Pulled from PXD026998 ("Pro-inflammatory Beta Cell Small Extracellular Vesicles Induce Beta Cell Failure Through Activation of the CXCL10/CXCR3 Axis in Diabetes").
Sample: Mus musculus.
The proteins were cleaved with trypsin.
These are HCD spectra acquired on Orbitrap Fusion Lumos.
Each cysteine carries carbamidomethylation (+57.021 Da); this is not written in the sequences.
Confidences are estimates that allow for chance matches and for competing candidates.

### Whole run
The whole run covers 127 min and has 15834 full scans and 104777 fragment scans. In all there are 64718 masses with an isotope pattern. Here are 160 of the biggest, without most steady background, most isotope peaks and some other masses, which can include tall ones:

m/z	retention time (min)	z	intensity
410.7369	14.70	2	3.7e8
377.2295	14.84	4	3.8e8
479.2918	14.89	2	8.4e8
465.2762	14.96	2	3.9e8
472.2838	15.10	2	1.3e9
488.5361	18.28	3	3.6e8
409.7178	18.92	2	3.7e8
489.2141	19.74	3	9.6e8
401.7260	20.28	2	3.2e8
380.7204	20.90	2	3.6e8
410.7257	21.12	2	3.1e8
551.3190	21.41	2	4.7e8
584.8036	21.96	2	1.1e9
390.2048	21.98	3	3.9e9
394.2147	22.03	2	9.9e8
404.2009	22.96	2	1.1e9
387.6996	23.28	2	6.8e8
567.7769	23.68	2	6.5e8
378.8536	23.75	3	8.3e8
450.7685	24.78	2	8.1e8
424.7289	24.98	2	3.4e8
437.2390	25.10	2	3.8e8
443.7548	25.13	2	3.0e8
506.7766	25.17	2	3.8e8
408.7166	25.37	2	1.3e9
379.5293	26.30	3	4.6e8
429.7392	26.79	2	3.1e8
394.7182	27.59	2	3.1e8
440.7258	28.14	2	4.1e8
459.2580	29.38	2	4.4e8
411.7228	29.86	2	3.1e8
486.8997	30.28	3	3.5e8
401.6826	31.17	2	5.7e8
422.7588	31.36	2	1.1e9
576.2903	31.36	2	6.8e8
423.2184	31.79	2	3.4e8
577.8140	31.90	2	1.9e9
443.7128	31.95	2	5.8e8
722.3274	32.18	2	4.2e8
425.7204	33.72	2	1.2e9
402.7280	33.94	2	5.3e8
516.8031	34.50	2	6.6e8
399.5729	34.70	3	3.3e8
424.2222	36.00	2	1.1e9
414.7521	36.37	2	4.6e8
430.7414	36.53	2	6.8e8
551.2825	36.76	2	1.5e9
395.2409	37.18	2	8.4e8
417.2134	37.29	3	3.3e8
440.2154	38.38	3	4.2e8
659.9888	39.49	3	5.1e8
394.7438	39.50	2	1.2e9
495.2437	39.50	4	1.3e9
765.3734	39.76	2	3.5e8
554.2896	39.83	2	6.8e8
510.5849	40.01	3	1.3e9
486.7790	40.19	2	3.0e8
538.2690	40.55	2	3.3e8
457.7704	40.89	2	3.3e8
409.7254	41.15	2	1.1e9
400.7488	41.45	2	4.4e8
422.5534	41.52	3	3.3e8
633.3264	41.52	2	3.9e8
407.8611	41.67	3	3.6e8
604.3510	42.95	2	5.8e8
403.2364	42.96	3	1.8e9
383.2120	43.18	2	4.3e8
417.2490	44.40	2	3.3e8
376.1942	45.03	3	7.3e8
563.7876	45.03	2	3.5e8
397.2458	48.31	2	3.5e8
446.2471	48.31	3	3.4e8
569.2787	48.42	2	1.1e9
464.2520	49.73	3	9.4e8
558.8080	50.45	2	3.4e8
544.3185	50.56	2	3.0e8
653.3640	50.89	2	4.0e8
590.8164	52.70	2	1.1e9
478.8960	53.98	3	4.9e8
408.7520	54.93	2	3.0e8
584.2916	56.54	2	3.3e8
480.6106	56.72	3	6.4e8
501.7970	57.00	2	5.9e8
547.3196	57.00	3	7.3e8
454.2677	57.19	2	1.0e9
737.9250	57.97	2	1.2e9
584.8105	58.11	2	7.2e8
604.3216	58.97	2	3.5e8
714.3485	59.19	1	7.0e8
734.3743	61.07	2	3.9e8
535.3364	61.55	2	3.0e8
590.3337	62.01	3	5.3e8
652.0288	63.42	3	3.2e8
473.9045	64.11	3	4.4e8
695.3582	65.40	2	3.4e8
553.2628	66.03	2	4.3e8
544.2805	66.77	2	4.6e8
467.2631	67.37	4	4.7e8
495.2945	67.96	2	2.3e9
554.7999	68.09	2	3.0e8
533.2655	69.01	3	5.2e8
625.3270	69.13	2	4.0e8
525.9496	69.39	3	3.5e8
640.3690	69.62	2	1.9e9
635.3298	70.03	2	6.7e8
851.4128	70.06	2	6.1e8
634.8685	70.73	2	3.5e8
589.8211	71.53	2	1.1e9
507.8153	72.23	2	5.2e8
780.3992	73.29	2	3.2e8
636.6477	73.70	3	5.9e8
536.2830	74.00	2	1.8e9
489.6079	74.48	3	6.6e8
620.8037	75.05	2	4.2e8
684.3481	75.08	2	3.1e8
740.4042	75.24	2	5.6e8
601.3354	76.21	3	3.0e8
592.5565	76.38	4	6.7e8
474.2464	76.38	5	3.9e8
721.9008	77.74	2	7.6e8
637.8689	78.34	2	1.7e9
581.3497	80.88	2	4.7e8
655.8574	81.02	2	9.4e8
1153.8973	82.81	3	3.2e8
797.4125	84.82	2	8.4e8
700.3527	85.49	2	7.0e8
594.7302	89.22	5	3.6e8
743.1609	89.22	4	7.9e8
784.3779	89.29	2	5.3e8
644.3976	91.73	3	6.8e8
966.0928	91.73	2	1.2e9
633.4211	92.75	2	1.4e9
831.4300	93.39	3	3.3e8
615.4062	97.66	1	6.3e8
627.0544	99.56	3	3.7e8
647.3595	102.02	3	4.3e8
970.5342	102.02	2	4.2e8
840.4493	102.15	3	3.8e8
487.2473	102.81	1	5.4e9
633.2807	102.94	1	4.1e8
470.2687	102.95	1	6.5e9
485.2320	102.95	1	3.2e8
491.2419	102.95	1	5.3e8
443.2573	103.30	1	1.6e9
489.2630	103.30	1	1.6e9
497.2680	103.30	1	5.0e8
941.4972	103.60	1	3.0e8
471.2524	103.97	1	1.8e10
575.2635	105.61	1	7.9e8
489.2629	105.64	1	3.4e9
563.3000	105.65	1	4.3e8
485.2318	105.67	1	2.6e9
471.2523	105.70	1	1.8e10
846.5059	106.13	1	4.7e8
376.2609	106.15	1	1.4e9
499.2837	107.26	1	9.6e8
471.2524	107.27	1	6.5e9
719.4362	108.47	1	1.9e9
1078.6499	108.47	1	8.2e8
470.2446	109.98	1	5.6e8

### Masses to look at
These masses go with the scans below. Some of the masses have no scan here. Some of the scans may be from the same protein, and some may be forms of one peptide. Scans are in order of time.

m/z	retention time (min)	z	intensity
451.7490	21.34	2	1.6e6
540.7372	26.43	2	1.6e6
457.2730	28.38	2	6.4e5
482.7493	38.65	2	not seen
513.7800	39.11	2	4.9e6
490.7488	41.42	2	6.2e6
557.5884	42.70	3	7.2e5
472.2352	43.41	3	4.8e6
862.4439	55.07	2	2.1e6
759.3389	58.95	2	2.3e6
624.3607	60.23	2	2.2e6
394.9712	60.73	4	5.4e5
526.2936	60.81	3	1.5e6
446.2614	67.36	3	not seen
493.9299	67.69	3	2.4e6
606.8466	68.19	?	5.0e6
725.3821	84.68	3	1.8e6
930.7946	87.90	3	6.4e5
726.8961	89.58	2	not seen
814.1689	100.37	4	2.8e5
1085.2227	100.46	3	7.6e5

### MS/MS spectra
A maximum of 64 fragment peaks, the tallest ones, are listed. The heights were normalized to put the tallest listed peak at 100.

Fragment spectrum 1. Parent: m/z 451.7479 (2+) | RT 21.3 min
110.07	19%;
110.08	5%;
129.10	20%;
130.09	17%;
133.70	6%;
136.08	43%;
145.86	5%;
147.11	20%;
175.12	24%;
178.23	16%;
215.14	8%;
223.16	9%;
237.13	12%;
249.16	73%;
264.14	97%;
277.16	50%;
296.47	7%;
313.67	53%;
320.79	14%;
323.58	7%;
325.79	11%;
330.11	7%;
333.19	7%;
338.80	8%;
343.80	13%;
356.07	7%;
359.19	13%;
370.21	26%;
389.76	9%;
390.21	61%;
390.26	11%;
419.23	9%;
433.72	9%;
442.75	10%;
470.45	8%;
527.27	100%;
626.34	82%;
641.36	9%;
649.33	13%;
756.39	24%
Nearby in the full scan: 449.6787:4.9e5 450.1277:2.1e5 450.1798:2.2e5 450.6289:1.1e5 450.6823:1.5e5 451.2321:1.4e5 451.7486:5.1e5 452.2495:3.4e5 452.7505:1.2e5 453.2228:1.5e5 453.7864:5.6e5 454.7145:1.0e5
What each peak is:
110.07 immonium H
136.08 immonium Y
175.12 y(1)
249.16 a(2)
264.14 y(5)(2+)
277.16 b(2)
313.67 y(6)(2+)
333.19 y(3)
370.21 y(7)(2+)
390.21 y(4)
442.75 p-H2O(2+)
527.27 y(5)
626.34 y(6)
Leading candidate: YLVHGSAR 95%

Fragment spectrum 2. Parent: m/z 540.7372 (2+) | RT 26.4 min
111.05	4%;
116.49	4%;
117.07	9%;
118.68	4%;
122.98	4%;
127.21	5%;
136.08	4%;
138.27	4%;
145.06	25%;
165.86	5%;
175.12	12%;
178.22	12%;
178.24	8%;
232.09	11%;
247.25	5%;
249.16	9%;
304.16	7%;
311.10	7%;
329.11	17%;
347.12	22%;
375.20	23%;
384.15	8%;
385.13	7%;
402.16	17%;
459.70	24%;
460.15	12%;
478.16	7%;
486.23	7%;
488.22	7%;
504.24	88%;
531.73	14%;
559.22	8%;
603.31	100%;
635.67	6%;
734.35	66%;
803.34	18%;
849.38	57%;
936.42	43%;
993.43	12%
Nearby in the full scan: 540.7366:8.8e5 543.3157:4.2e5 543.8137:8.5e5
What each peak is:
117.07 a(2)
145.06 b(2)
175.12 y(1)
232.09 b(3)
304.16 y(2)
329.11 b(4)-H2O
347.12 b(4)
375.20 y(3)
459.70 y(8)-H2O(2+)
460.15 b(5)-H2O
478.16 b(5)
486.23 y(4)-H2O
488.22 y(9)-H2O(2+)
504.24 y(4)
531.73 p-H2O(2+)
559.22 b(6)-H2O
603.31 y(5)
734.35 y(6)
849.38 y(7)
936.42 y(8)
993.43 y(9)
Leading candidate: SGSDMVEAER 99%

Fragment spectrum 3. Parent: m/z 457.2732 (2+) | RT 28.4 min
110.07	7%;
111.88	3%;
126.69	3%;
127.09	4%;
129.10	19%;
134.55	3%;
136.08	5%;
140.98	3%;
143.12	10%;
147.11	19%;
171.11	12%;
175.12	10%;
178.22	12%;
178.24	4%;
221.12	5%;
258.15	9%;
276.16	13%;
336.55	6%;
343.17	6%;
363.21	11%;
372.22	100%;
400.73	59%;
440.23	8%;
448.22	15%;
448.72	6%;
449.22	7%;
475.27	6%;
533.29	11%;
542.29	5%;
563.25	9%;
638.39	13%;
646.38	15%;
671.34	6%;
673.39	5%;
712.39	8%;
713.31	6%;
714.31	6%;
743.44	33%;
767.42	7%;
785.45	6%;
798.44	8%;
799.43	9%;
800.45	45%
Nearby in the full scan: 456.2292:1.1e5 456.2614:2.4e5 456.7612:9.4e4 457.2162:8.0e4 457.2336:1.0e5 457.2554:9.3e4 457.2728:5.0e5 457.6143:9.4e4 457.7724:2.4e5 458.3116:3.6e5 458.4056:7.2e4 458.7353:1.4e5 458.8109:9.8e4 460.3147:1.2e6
What each peak is:
129.10 y(1)-H2O
143.12 a(2)
147.11 y(1)
171.11 b(2)
258.15 y(2)-H2O
276.16 y(2)
363.21 y(6)-H2O(2+)
372.22 y(6)(2+)
400.73 y(7)(2+)
533.29 y(4)
638.39 b(6)
646.38 y(5)
743.44 y(6)
767.42 b(7)
800.45 y(7)
Leading candidate: LGPLKEEK 99%

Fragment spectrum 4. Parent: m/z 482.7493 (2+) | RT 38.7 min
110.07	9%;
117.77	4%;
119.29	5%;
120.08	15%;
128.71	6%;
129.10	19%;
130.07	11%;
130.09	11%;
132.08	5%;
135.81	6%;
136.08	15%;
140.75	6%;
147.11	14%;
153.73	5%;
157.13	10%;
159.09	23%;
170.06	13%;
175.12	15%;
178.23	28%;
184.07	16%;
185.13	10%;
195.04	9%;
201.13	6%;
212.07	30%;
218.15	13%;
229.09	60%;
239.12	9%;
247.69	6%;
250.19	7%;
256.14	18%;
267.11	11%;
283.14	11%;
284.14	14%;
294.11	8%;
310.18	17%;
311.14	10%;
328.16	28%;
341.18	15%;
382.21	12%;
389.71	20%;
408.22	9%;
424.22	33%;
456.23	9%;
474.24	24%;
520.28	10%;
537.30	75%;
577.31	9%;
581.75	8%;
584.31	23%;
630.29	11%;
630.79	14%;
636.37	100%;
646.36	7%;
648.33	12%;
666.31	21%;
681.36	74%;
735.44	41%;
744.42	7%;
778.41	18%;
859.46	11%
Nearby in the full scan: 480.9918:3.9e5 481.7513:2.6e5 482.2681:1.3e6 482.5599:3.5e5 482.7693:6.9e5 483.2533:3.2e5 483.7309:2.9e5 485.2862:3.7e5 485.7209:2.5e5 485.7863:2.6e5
What each peak is:
129.10 y(1)-H2O
130.09 y(1)-NH3
147.11 y(1)
159.09 immonium W
201.13 y(2)-NH3
218.15 y(2)
256.14 a(2)
284.14 b(2)
341.18 y(7)(2+)
389.71 y(8)(2+)
474.24 p-NH3(2+)
584.31 y(6)
681.36 y(7)
778.41 y(8)
Leading candidate: WPPPPGDAK 99%
Another precursor seems to contribute: NNVVINYK [z=2] - b(2) 229.09, y(2) 310.18, b(3) 328.16, y(3) 424.22, y(4) 537.30, y(5) 636.37, y(6) 735.44

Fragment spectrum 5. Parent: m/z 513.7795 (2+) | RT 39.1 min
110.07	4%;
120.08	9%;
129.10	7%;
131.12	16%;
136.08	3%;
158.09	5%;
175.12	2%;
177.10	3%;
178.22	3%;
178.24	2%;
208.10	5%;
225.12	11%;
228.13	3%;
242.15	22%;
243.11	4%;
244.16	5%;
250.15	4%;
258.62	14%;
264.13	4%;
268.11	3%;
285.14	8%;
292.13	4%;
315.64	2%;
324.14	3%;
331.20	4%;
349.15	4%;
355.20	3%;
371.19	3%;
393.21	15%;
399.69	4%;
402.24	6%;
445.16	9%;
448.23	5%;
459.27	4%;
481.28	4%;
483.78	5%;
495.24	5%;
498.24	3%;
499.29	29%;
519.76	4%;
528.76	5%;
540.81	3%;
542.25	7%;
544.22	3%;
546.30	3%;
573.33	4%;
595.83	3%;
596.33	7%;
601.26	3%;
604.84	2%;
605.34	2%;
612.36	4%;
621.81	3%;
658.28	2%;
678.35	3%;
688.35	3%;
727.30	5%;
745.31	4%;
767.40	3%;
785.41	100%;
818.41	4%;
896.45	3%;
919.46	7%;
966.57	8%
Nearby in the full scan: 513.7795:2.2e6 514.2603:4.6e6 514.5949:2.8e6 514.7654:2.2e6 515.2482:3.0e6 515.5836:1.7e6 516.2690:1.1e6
What each peak is:
129.10 y(1)-H2O
225.12 b(2)-NH3
242.15 b(2)
244.16 y(2)
331.20 y(3)
393.21 y(7)(2+)
448.23 y(8)-H2O(2+)
542.25 int. PDELS
573.33 y(5)
678.35 b(6)-H2O
688.35 y(6)
767.40 y(7)-H2O
785.41 y(7)
Leading candidate: LQPDELSPK 99%
Another precursor seems to contribute: NALWHTGNTSGQVR [z=3] - y(1) 175.12, y(4) 459.27, y(5) 546.30, y(8) 818.41, y(9) 919.46

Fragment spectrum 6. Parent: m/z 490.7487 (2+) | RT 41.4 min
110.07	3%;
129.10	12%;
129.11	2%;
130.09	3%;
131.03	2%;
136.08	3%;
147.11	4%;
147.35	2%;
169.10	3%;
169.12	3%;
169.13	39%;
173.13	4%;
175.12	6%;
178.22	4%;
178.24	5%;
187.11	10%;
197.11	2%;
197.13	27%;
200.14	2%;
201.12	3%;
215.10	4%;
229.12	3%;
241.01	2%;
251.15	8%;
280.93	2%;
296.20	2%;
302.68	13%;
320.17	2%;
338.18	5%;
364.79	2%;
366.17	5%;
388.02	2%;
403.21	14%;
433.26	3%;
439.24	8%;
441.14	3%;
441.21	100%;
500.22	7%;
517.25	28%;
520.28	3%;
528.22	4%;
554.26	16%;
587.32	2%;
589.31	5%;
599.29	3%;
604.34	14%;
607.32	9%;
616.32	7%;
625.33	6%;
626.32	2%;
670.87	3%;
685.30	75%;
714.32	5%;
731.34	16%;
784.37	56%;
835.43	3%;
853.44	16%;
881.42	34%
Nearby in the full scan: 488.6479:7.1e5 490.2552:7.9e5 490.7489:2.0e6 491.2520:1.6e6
What each peak is:
136.08 immonium Y
169.13 a(2)
175.12 y(1)
197.13 b(2)
296.20 b(3)
338.18 y(2)
439.24 y(3)
441.21 y(7)(2+)
554.26 y(4)
685.30 y(5)
784.37 y(6)
881.42 y(7)
Leading candidate: VPVMDTYR 99%

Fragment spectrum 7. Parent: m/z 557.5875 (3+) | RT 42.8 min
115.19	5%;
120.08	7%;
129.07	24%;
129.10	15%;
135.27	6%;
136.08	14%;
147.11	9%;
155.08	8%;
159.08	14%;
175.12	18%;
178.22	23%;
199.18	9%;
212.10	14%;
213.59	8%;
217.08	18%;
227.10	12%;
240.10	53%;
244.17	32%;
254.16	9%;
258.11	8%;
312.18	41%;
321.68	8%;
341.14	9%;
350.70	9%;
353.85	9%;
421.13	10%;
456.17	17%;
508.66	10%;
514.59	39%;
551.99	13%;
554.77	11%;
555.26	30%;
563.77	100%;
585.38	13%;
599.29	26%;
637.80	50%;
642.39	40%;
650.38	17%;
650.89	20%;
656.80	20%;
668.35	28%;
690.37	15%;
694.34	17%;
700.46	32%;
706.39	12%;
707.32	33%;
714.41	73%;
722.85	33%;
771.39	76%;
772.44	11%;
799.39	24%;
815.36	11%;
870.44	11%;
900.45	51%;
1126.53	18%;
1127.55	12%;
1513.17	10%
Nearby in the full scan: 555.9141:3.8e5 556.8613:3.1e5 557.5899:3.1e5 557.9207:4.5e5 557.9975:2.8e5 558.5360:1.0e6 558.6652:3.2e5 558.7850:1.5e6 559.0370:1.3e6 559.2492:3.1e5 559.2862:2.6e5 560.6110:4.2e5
What each peak is:
175.12 y(1)
240.10 b(2)-H2O
258.11 b(2)
312.18 y(2)
341.14 b(3)-H2O
456.17 b(4)-H2O
554.77 y(9)-H2O(2+)
555.26 y(4)
563.77 y(9)(2+)
599.29 y(10)(2+)
656.80 y(11)(2+)
668.35 y(5)
707.32 y(12)(2+)
799.39 y(6)
1126.53 y(9)
Leading candidate: EQTDAPETMLQDHR 99%

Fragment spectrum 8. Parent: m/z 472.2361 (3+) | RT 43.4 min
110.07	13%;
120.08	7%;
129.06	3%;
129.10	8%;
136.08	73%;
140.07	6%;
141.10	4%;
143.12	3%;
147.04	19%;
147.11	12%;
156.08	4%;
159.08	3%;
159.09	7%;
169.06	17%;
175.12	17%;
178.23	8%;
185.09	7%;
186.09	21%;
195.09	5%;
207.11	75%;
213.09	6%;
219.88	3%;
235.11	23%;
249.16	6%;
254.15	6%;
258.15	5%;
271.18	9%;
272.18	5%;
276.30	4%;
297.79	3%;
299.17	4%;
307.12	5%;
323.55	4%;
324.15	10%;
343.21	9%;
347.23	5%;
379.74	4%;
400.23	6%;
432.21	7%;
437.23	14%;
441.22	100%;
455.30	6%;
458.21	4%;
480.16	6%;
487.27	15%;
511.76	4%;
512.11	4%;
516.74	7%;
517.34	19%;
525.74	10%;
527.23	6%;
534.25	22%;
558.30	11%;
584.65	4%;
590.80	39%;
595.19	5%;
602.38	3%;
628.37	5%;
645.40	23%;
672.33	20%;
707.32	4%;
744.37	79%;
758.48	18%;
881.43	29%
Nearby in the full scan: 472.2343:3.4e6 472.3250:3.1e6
What each peak is:
110.07 immonium H
136.08 immonium Y
159.08 int. AS
159.09 immonium W
175.12 y(1)
195.09 int. HG
207.11 a(2)
235.11 b(2)
324.15 int. WH
343.21 y(3)
400.23 y(4)
432.21 y(9)-H2O(2+)
437.23 int. LWH
441.22 y(9)(2+)
487.27 y(5)
525.74 y(10)-NH3(2+)
534.25 y(10)(2+)
558.30 y(6)
590.80 y(11)(2+)
672.33 y(12)(2+)
744.37 y(8)
881.43 y(9)
Leading candidate: AYLWHGEASGPAR 99%

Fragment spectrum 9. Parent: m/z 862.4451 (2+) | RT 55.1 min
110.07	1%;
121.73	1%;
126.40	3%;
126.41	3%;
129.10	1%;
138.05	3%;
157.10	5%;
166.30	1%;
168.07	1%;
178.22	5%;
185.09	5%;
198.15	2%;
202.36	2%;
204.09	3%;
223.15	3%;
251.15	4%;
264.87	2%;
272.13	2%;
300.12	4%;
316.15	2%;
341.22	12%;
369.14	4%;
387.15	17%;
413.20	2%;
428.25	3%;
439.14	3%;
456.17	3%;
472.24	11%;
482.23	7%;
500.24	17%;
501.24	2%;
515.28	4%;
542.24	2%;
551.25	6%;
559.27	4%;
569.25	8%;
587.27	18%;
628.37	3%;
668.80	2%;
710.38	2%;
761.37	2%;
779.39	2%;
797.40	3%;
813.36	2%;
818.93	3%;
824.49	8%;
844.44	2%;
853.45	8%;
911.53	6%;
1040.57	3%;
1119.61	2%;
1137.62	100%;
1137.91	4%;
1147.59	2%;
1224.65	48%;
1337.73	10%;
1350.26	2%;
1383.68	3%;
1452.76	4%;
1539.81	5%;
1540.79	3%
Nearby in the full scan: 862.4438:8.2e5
What each peak is:
129.10 y(1)-H2O
157.10 a(2)
185.09 b(2)
272.13 b(3)
300.12 int. PSD
316.15 int. SDL
341.22 y(3)
369.14 b(4)-H2O
387.15 b(4)
413.20 int. PSDL
428.25 y(4)
472.24 a(5)
482.23 b(5)-H2O
500.24 b(5)
515.28 y(5)
559.27 a(6)
569.25 b(6)-H2O
587.27 b(6)
628.37 y(6)
813.36 b(8)
818.93 y(16)(2+)
824.49 y(8)
853.45 p-H2O(2+)
911.53 y(9)
1040.57 y(10)
1119.61 y(11)-H2O
1137.62 y(11)
1224.65 y(12)
1337.73 y(13)
1383.68 b(14)
1452.76 y(14)
1539.81 y(15)
Leading candidate: SPSDLSPESPVLSSPPK 99%

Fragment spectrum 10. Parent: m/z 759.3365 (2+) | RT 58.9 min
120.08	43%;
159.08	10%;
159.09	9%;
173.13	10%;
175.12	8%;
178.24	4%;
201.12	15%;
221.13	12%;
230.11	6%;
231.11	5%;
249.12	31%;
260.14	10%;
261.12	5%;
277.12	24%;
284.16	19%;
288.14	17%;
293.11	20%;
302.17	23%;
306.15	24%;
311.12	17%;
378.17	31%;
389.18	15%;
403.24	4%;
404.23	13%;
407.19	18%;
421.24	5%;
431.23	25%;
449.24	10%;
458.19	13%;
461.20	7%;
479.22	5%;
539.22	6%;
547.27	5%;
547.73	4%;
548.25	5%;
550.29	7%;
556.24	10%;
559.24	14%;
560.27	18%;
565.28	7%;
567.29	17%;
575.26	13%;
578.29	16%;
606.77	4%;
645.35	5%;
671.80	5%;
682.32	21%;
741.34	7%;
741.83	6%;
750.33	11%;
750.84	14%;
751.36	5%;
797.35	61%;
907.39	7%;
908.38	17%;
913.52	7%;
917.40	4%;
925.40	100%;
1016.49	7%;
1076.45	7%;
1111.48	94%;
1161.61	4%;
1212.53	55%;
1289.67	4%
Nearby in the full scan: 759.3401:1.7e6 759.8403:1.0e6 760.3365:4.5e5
What each peak is:
120.08 immonium F
159.08 b(2)
159.09 immonium W
175.12 y(1)
221.13 int. FT-CO
230.11 int. TQ
231.11 int. FT-H2O
249.12 int. FT
288.14 b(3)-H2O
306.15 b(3)
389.18 b(4)-H2O
404.23 y(3)
407.19 b(4)
547.73 y(8)-NH3(2+)
556.24 y(8)(2+)
567.29 y(4)
575.26 b(5)-H2O
606.77 y(9)(2+)
671.80 y(10)-NH3(2+)
682.32 y(5)
750.33 p-H2O(2+)
750.84 p-H2O(2+)+i
797.35 y(6)
907.39 y(7)-H2O
908.38 y(7)-NH3
925.40 y(7)
1111.48 y(8)
1212.53 y(9)
Leading candidate: TGFTWQDDYTQR 99%

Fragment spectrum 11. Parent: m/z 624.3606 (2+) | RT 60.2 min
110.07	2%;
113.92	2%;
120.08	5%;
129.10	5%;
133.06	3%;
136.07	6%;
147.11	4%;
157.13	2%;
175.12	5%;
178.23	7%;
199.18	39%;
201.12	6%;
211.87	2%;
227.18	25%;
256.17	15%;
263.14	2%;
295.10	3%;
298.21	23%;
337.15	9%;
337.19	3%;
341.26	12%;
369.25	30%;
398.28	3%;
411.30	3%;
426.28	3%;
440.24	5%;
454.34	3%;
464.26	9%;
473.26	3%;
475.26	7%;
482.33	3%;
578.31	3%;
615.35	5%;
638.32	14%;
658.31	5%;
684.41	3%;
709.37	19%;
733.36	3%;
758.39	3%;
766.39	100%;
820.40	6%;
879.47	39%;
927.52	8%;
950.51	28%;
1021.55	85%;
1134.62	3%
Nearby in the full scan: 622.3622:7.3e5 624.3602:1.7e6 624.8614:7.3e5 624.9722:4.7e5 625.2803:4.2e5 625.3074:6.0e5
What each peak is:
136.07 immonium Y
175.12 y(1)
199.18 a(2)
227.18 b(2)
256.17 int. IAA
298.21 b(3)
341.26 a(4)
369.25 b(4)
440.24 y(8)(2+)
454.34 a(5)
475.26 y(4)
482.33 b(5)
615.35 p-H2O(2+)
638.32 y(5)
709.37 y(6)
766.39 y(7)
879.47 y(8)
927.52 b(10)-H2O
950.51 y(9)
1021.55 y(10)
1134.62 y(11)
Leading candidate: LIAALGAYTAQR 99%

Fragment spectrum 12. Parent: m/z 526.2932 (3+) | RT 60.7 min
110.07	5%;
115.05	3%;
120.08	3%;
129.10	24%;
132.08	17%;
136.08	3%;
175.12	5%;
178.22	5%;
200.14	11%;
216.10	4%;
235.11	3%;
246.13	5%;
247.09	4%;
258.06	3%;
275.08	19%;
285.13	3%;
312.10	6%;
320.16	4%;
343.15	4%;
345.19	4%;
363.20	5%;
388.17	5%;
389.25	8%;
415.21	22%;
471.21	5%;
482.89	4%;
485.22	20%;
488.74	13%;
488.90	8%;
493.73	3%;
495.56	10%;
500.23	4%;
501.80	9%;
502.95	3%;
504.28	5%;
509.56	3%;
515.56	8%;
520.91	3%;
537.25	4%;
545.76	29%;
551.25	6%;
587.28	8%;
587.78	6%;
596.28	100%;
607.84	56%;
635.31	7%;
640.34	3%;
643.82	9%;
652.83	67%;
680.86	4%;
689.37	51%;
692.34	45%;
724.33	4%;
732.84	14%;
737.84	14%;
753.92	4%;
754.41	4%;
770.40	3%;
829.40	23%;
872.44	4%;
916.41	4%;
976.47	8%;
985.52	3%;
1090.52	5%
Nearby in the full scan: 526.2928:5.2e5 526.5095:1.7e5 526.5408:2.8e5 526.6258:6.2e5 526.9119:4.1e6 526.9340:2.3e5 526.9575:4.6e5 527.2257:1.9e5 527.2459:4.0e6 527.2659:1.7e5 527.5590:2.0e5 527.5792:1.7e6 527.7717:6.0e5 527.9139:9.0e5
What each peak is:
120.08 immonium F
136.08 immonium Y
175.12 y(1)
200.14 b(2)
345.19 b(3)-H2O
363.20 b(3)
501.80 y(8)(2+)
607.84 y(10)(2+)
680.86 y(11)-NH3(2+)
689.37 y(11)(2+)
Leading candidate: AKYPDNLLRPFSR 90%
Another precursor seems to contribute: NCLTNFHGMDLTR [z=3] - b(2) 275.08, b(3) 388.17, y(3) 389.25, y(4) 504.28, y(6) 692.34, y(7) 829.40, y(8) 976.47, y(9) 1090.52

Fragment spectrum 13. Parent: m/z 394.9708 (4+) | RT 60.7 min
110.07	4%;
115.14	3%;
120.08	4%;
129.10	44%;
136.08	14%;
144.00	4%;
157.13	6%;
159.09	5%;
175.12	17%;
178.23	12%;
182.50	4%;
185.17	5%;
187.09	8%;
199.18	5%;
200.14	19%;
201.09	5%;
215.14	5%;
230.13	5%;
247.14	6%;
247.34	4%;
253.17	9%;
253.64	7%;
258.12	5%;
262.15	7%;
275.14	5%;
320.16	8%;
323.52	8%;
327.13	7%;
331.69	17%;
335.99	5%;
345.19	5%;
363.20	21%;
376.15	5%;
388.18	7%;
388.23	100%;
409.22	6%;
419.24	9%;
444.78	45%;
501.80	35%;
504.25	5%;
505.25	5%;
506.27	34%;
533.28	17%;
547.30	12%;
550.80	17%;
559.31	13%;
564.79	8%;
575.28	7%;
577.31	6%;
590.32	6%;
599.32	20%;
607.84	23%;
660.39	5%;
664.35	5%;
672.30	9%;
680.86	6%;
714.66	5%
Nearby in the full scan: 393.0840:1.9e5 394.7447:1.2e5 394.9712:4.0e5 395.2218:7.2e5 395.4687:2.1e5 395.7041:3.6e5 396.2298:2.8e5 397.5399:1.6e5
Same neutral mass as scan 12, at another charge and at about the same time. Recurring here: scan 12's b(2), b(3), y(1), y(8)(2+) and y(10)(2+).
What each peak is:
120.08 immonium F
136.08 immonium Y
175.12 y(1)
200.14 b(2)
253.64 y(4)(2+)
262.15 y(2)
327.13 int. PDN
331.69 y(5)(2+)
345.19 b(3)-H2O
363.20 b(3)
376.15 int. YPD
388.23 y(6)(2+)
409.22 y(3)
444.78 y(7)(2+)
501.80 y(8)(2+)
506.27 y(4)
550.80 y(9)-NH3(2+)
559.31 y(9)(2+)
575.28 b(5)
599.32 y(10)-NH3(2+)
607.84 y(10)(2+)
672.30 b(6)-NH3
680.86 y(11)-NH3(2+)
Leading candidate: AKYPDNLLRPFSR 99%

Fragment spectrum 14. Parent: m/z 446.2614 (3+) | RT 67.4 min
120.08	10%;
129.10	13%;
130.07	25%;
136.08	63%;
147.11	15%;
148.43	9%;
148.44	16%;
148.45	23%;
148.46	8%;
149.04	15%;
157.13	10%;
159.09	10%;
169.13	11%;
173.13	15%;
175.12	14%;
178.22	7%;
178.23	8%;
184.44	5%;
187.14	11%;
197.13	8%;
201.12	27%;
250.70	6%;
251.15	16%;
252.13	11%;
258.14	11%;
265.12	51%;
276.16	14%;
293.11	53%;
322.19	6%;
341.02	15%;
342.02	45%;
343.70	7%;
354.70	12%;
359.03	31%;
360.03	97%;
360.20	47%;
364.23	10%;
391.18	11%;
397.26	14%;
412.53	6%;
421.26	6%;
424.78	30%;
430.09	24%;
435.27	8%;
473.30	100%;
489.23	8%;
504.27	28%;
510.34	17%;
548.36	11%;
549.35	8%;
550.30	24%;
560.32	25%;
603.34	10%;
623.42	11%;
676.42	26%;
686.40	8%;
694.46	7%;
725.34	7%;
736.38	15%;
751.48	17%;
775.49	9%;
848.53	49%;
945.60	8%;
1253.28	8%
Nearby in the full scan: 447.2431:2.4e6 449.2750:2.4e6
What each peak is:
129.10 y(1)-H2O
136.08 immonium Y
147.11 y(1)
252.13 int. PPG
265.12 a(2)
293.11 b(2)
364.23 int. LLH
397.26 y(3)
424.78 y(8)(2+)
435.27 int. ALLH
473.30 y(9)(2+)
489.23 b(4)
510.34 y(4)
623.42 y(5)
694.46 y(6)
751.48 y(7)
848.53 y(8)
945.60 y(9)
Leading candidate: YEVPPGALLHLK 99%
Another precursor seems to contribute: ALHVEWVIDEK [z=3] - y(2) 276.16, b(3) 322.19, y(3) 391.18, b(4) 421.26, y(4) 504.27, b(5) 550.30, y(5) 603.34, b(6) 736.38

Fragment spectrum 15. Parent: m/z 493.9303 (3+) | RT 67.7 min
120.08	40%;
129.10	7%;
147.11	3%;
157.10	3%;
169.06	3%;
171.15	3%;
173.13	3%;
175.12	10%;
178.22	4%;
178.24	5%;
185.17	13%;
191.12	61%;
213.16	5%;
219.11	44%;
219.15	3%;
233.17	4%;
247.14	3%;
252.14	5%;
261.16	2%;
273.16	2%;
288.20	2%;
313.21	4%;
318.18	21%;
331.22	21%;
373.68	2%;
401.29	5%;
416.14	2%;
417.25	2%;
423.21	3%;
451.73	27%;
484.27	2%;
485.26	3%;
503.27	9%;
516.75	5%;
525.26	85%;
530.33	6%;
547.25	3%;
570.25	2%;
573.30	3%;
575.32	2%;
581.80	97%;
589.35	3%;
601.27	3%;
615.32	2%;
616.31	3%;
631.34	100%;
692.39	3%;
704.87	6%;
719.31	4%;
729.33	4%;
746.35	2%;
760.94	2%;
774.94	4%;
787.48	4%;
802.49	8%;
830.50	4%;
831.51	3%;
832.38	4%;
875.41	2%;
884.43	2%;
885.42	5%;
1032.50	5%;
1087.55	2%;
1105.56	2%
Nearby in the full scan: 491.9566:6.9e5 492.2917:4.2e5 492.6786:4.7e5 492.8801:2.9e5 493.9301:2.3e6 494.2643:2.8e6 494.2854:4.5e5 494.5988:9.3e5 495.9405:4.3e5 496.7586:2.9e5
What each peak is:
120.08 immonium F
129.10 int. GV-CO
157.10 int. GV
175.12 y(1)
185.17 int. VI-CO
191.12 a(2)
213.16 int. VI
219.11 b(2)
219.15 int. FV-CO
233.17 int. IF-CO
247.14 int. FV
252.14 y(4)(2+)
261.16 int. IF
313.21 y(2)-H2O
318.18 b(3)
331.22 y(2)
373.68 y(6)(2+)
416.14 int. QDGD
417.25 int. VIFG
423.21 y(7)(2+)
451.73 y(8)(2+)
485.26 y(4)-H2O
503.27 y(4)
516.75 y(9)-NH3(2+)
525.26 y(9)(2+)
581.80 y(10)(2+)
601.27 y(5)-NH3
631.34 y(11)(2+)
704.87 y(12)(2+)
729.33 y(6)-NH3
884.43 y(8)-H2O
885.42 y(8)-NH3
Leading candidate: AFVIFGVQDGDRR 99%

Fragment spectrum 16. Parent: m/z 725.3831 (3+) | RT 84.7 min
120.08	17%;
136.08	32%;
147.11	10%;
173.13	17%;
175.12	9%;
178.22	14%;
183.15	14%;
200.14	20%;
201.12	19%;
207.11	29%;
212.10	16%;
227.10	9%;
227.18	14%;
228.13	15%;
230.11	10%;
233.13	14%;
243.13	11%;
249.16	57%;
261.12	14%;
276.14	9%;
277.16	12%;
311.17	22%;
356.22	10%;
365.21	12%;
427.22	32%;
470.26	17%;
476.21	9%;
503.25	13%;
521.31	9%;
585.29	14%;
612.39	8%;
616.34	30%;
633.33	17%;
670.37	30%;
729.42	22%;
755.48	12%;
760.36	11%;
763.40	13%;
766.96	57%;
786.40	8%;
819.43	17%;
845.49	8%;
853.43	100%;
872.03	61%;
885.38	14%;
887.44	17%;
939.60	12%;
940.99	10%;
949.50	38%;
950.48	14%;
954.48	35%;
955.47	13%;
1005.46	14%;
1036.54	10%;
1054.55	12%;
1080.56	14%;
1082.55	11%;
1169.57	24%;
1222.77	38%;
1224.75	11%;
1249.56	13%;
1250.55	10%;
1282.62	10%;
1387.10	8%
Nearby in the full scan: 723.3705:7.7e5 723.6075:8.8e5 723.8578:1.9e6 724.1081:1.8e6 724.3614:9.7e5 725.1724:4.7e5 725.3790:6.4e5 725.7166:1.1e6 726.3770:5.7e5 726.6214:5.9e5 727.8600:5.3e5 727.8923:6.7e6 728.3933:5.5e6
What each peak is:
136.08 immonium Y
175.12 y(1)
249.16 a(2)
277.16 b(2)
356.22 int. LEL
427.22 y(8)(2+)
585.29 y(11)(2+)
633.33 y(12)-NH3(2+)
729.42 int. PYLELL
819.43 y(15)(2+)
853.43 y(8)
940.99 y(17)-NH3(2+)
949.50 y(17)(2+)
954.48 y(9)
1082.55 y(10)
1169.57 y(11)
Leading candidate: YLPYLELLSQTPTANAHSR 90%

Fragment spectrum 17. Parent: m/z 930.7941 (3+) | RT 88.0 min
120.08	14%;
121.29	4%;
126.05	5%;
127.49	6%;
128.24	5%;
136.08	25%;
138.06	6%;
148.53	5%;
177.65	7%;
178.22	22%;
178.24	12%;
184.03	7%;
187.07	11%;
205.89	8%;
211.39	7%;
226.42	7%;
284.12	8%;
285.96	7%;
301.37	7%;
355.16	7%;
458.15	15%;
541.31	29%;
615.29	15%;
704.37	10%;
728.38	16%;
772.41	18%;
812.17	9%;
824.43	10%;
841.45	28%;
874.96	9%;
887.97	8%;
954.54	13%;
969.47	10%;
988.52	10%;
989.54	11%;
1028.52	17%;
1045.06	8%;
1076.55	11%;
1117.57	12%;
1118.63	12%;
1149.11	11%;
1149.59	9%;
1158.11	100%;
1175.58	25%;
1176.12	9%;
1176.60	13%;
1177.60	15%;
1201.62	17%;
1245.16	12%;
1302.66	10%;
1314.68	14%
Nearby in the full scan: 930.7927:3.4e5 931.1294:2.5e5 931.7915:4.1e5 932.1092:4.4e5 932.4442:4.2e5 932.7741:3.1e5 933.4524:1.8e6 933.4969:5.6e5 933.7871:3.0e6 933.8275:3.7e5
What each peak is:
136.08 immonium Y
187.07 b(2)
458.15 b(5)-H2O
541.31 y(5)
704.37 y(6)
824.43 y(15)(2+)
874.96 y(16)(2+)
989.54 y(9)
1045.06 y(19)(2+)
1076.55 y(10)
1149.11 y(21)-H2O(2+)
1149.59 y(21)-NH3(2+)
1158.11 y(21)(2+)
1201.62 y(22)(2+)
1245.16 y(23)(2+)
1302.66 y(24)(2+)
1314.68 y(12)
Leading candidate: GEDSSPENILTYVAHTSALTYPPATR 90%

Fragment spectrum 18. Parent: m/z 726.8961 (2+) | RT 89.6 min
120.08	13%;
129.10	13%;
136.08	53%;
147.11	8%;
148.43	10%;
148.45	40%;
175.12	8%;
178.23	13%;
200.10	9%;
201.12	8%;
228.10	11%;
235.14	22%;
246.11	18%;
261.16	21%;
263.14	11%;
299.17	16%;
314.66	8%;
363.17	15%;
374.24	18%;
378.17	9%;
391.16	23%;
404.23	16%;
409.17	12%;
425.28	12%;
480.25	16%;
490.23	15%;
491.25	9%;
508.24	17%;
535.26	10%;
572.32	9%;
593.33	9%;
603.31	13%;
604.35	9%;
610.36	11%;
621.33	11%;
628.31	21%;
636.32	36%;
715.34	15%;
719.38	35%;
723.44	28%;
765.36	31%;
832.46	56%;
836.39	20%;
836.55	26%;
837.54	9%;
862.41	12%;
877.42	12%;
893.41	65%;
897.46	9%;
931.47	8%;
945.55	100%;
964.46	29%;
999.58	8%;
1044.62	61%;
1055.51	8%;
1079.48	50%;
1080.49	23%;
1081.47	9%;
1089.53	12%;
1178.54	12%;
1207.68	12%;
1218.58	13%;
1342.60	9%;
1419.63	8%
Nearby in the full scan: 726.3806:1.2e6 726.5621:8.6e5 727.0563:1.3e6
What each peak is:
129.10 y(1)-H2O
136.08 immonium Y
147.11 y(1)
228.10 b(3)-H2O
246.11 b(3)
261.16 y(2)
374.24 y(3)
391.16 b(4)-H2O
409.17 b(4)
480.25 a(5)
490.23 b(5)-H2O
508.24 b(5)
593.33 a(6)
603.31 b(6)-H2O
604.35 y(5)
621.33 b(6)
719.38 y(6)
832.46 y(7)
945.55 y(8)
1044.62 y(9)
1207.68 y(10)
Leading candidate: SGTYVLIDMVLNK 99%

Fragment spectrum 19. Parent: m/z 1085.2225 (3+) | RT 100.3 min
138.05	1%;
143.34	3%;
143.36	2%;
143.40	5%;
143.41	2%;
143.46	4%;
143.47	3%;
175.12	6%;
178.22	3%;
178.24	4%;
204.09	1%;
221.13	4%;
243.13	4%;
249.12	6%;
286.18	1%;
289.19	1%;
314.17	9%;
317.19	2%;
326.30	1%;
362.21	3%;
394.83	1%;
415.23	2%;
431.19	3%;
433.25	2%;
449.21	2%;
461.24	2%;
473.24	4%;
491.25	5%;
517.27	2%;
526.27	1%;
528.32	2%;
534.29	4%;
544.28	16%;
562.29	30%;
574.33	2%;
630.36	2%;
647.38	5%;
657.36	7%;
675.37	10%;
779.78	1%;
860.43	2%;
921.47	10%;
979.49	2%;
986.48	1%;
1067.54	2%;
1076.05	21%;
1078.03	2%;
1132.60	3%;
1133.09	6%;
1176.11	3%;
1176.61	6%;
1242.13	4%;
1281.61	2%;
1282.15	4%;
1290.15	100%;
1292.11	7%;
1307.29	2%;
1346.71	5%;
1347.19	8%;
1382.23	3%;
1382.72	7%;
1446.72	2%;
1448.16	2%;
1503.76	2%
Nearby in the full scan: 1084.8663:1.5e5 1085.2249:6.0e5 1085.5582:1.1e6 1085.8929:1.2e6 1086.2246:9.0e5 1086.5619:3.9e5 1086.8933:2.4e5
What each peak is:
175.12 y(1)
221.13 a(2)
243.13 int. LE
249.12 b(2)
314.17 int. LEA
362.21 b(3)
473.24 b(4)-H2O
491.25 b(4)
526.27 int. PMSLP
534.29 a(5)
544.28 b(5)-H2O
562.29 b(5)
647.38 a(6)
657.36 b(6)-H2O
675.37 b(6)
921.47 y(14)(2+)
1067.54 y(17)-NH3(2+)
1076.05 y(17)(2+)
1132.60 y(18)(2+)
1176.11 y(19)(2+)
1176.61 y(19)(2+)+i
1290.15 y(21)(2+)
1346.71 y(22)(2+)
1382.23 y(23)(2+)
1446.72 y(24)(2+)
Leading candidate: TFLEAIPMSLPPDVEFNRPFLCILYDR 90%

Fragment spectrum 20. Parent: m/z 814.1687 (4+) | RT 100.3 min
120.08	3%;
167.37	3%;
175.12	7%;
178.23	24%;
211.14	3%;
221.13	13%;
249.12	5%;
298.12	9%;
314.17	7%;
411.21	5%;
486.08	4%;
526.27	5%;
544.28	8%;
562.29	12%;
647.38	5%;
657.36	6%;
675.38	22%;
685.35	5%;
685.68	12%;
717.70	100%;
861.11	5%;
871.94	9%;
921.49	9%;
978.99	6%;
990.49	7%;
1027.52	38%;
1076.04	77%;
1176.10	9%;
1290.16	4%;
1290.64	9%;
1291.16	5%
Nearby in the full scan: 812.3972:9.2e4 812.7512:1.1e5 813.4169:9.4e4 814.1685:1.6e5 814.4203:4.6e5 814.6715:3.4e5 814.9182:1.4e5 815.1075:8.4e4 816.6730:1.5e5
Same neutral mass as scan 19, in a different charge state and at about the same time. Shared peaks include that scan's b(2), b(5), b(6), y(1), y(14)(2+), y(17)(2+), y(19)(2+) and y(21)(2+).
What each peak is:
120.08 immonium F
175.12 y(1)
211.14 int. IP
221.13 a(2)
249.12 b(2)
411.21 y(6)-H2O(2+)
526.27 int. PMSLP
544.28 b(5)-H2O
562.29 b(5)
647.38 a(6)
657.36 b(6)-H2O
675.38 b(6)
685.35 y(16)(3+)
717.70 y(17)(3+)
871.94 y(13)(2+)
921.49 y(14)(2+)
978.99 y(15)(2+)
1027.52 y(16)(2+)
1076.04 y(17)(2+)
1176.10 y(19)(2+)
1290.16 y(21)(2+)
Leading candidate: TFLEAIPMSLPPDVEFNRPFLCILYDR 90%

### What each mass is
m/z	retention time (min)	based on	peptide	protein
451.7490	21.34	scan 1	YLVHGSAR	Ptprn2
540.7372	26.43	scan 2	SGSDMVEAER	-
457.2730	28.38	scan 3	LGPLKEEK	Ptprn2
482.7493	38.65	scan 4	WPPPPGDAK	Ptprn2
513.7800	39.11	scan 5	LQPDELSPK	Ptprn2
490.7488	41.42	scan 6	VPVMDTYR	Ptprn2
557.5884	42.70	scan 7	EQTDAPETMLQDHR	Ptprn2
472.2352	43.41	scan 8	AYLWHGEASGPAR	Ptprn2
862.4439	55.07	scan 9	SPSDLSPESPVLSSPPK	Stmn3
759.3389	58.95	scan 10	TGFTWQDDYTQR	Ptprn2
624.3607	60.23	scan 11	LIAALGAYTAQR	Ptprn2
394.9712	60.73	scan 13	AKYPDNLLRPFSR	Ptprn2
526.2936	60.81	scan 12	AKYPDNLLRPFSR	Ptprn2
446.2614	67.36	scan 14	YEVPPGALLHLK	Ptprn2
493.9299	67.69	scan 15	AFVIFGVQDGDRR	-
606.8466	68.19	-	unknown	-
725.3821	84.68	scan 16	YLPYLELLSQTPTANAHSR	Ptprn2
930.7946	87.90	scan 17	GEDSSPENILTYVAHTSALTYPPATR	Ptprn2
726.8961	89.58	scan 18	SGTYVLIDMVLNK	Ptprn2
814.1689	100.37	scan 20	TFLEAIPMSLPPDVEFNRPFLCILYDR	-
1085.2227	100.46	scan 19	TFLEAIPMSLPPDVEFNRPFLCILYDR	-

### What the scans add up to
- Scans 1, 3, 4, 5, 6, 7, 8, 10, 11, 12, 13, 14, 16, 17 and 18: 14 peptides of Receptor-type tyrosine-protein phosphatase N2 (Ptprn2, P80560). These scans cover residues 63-82, 91-102, 114-126, 153-171, 181-228, 238-249, 260-267, 281-289, 316-323, 353-366 and 938-950 of its 1001 residues.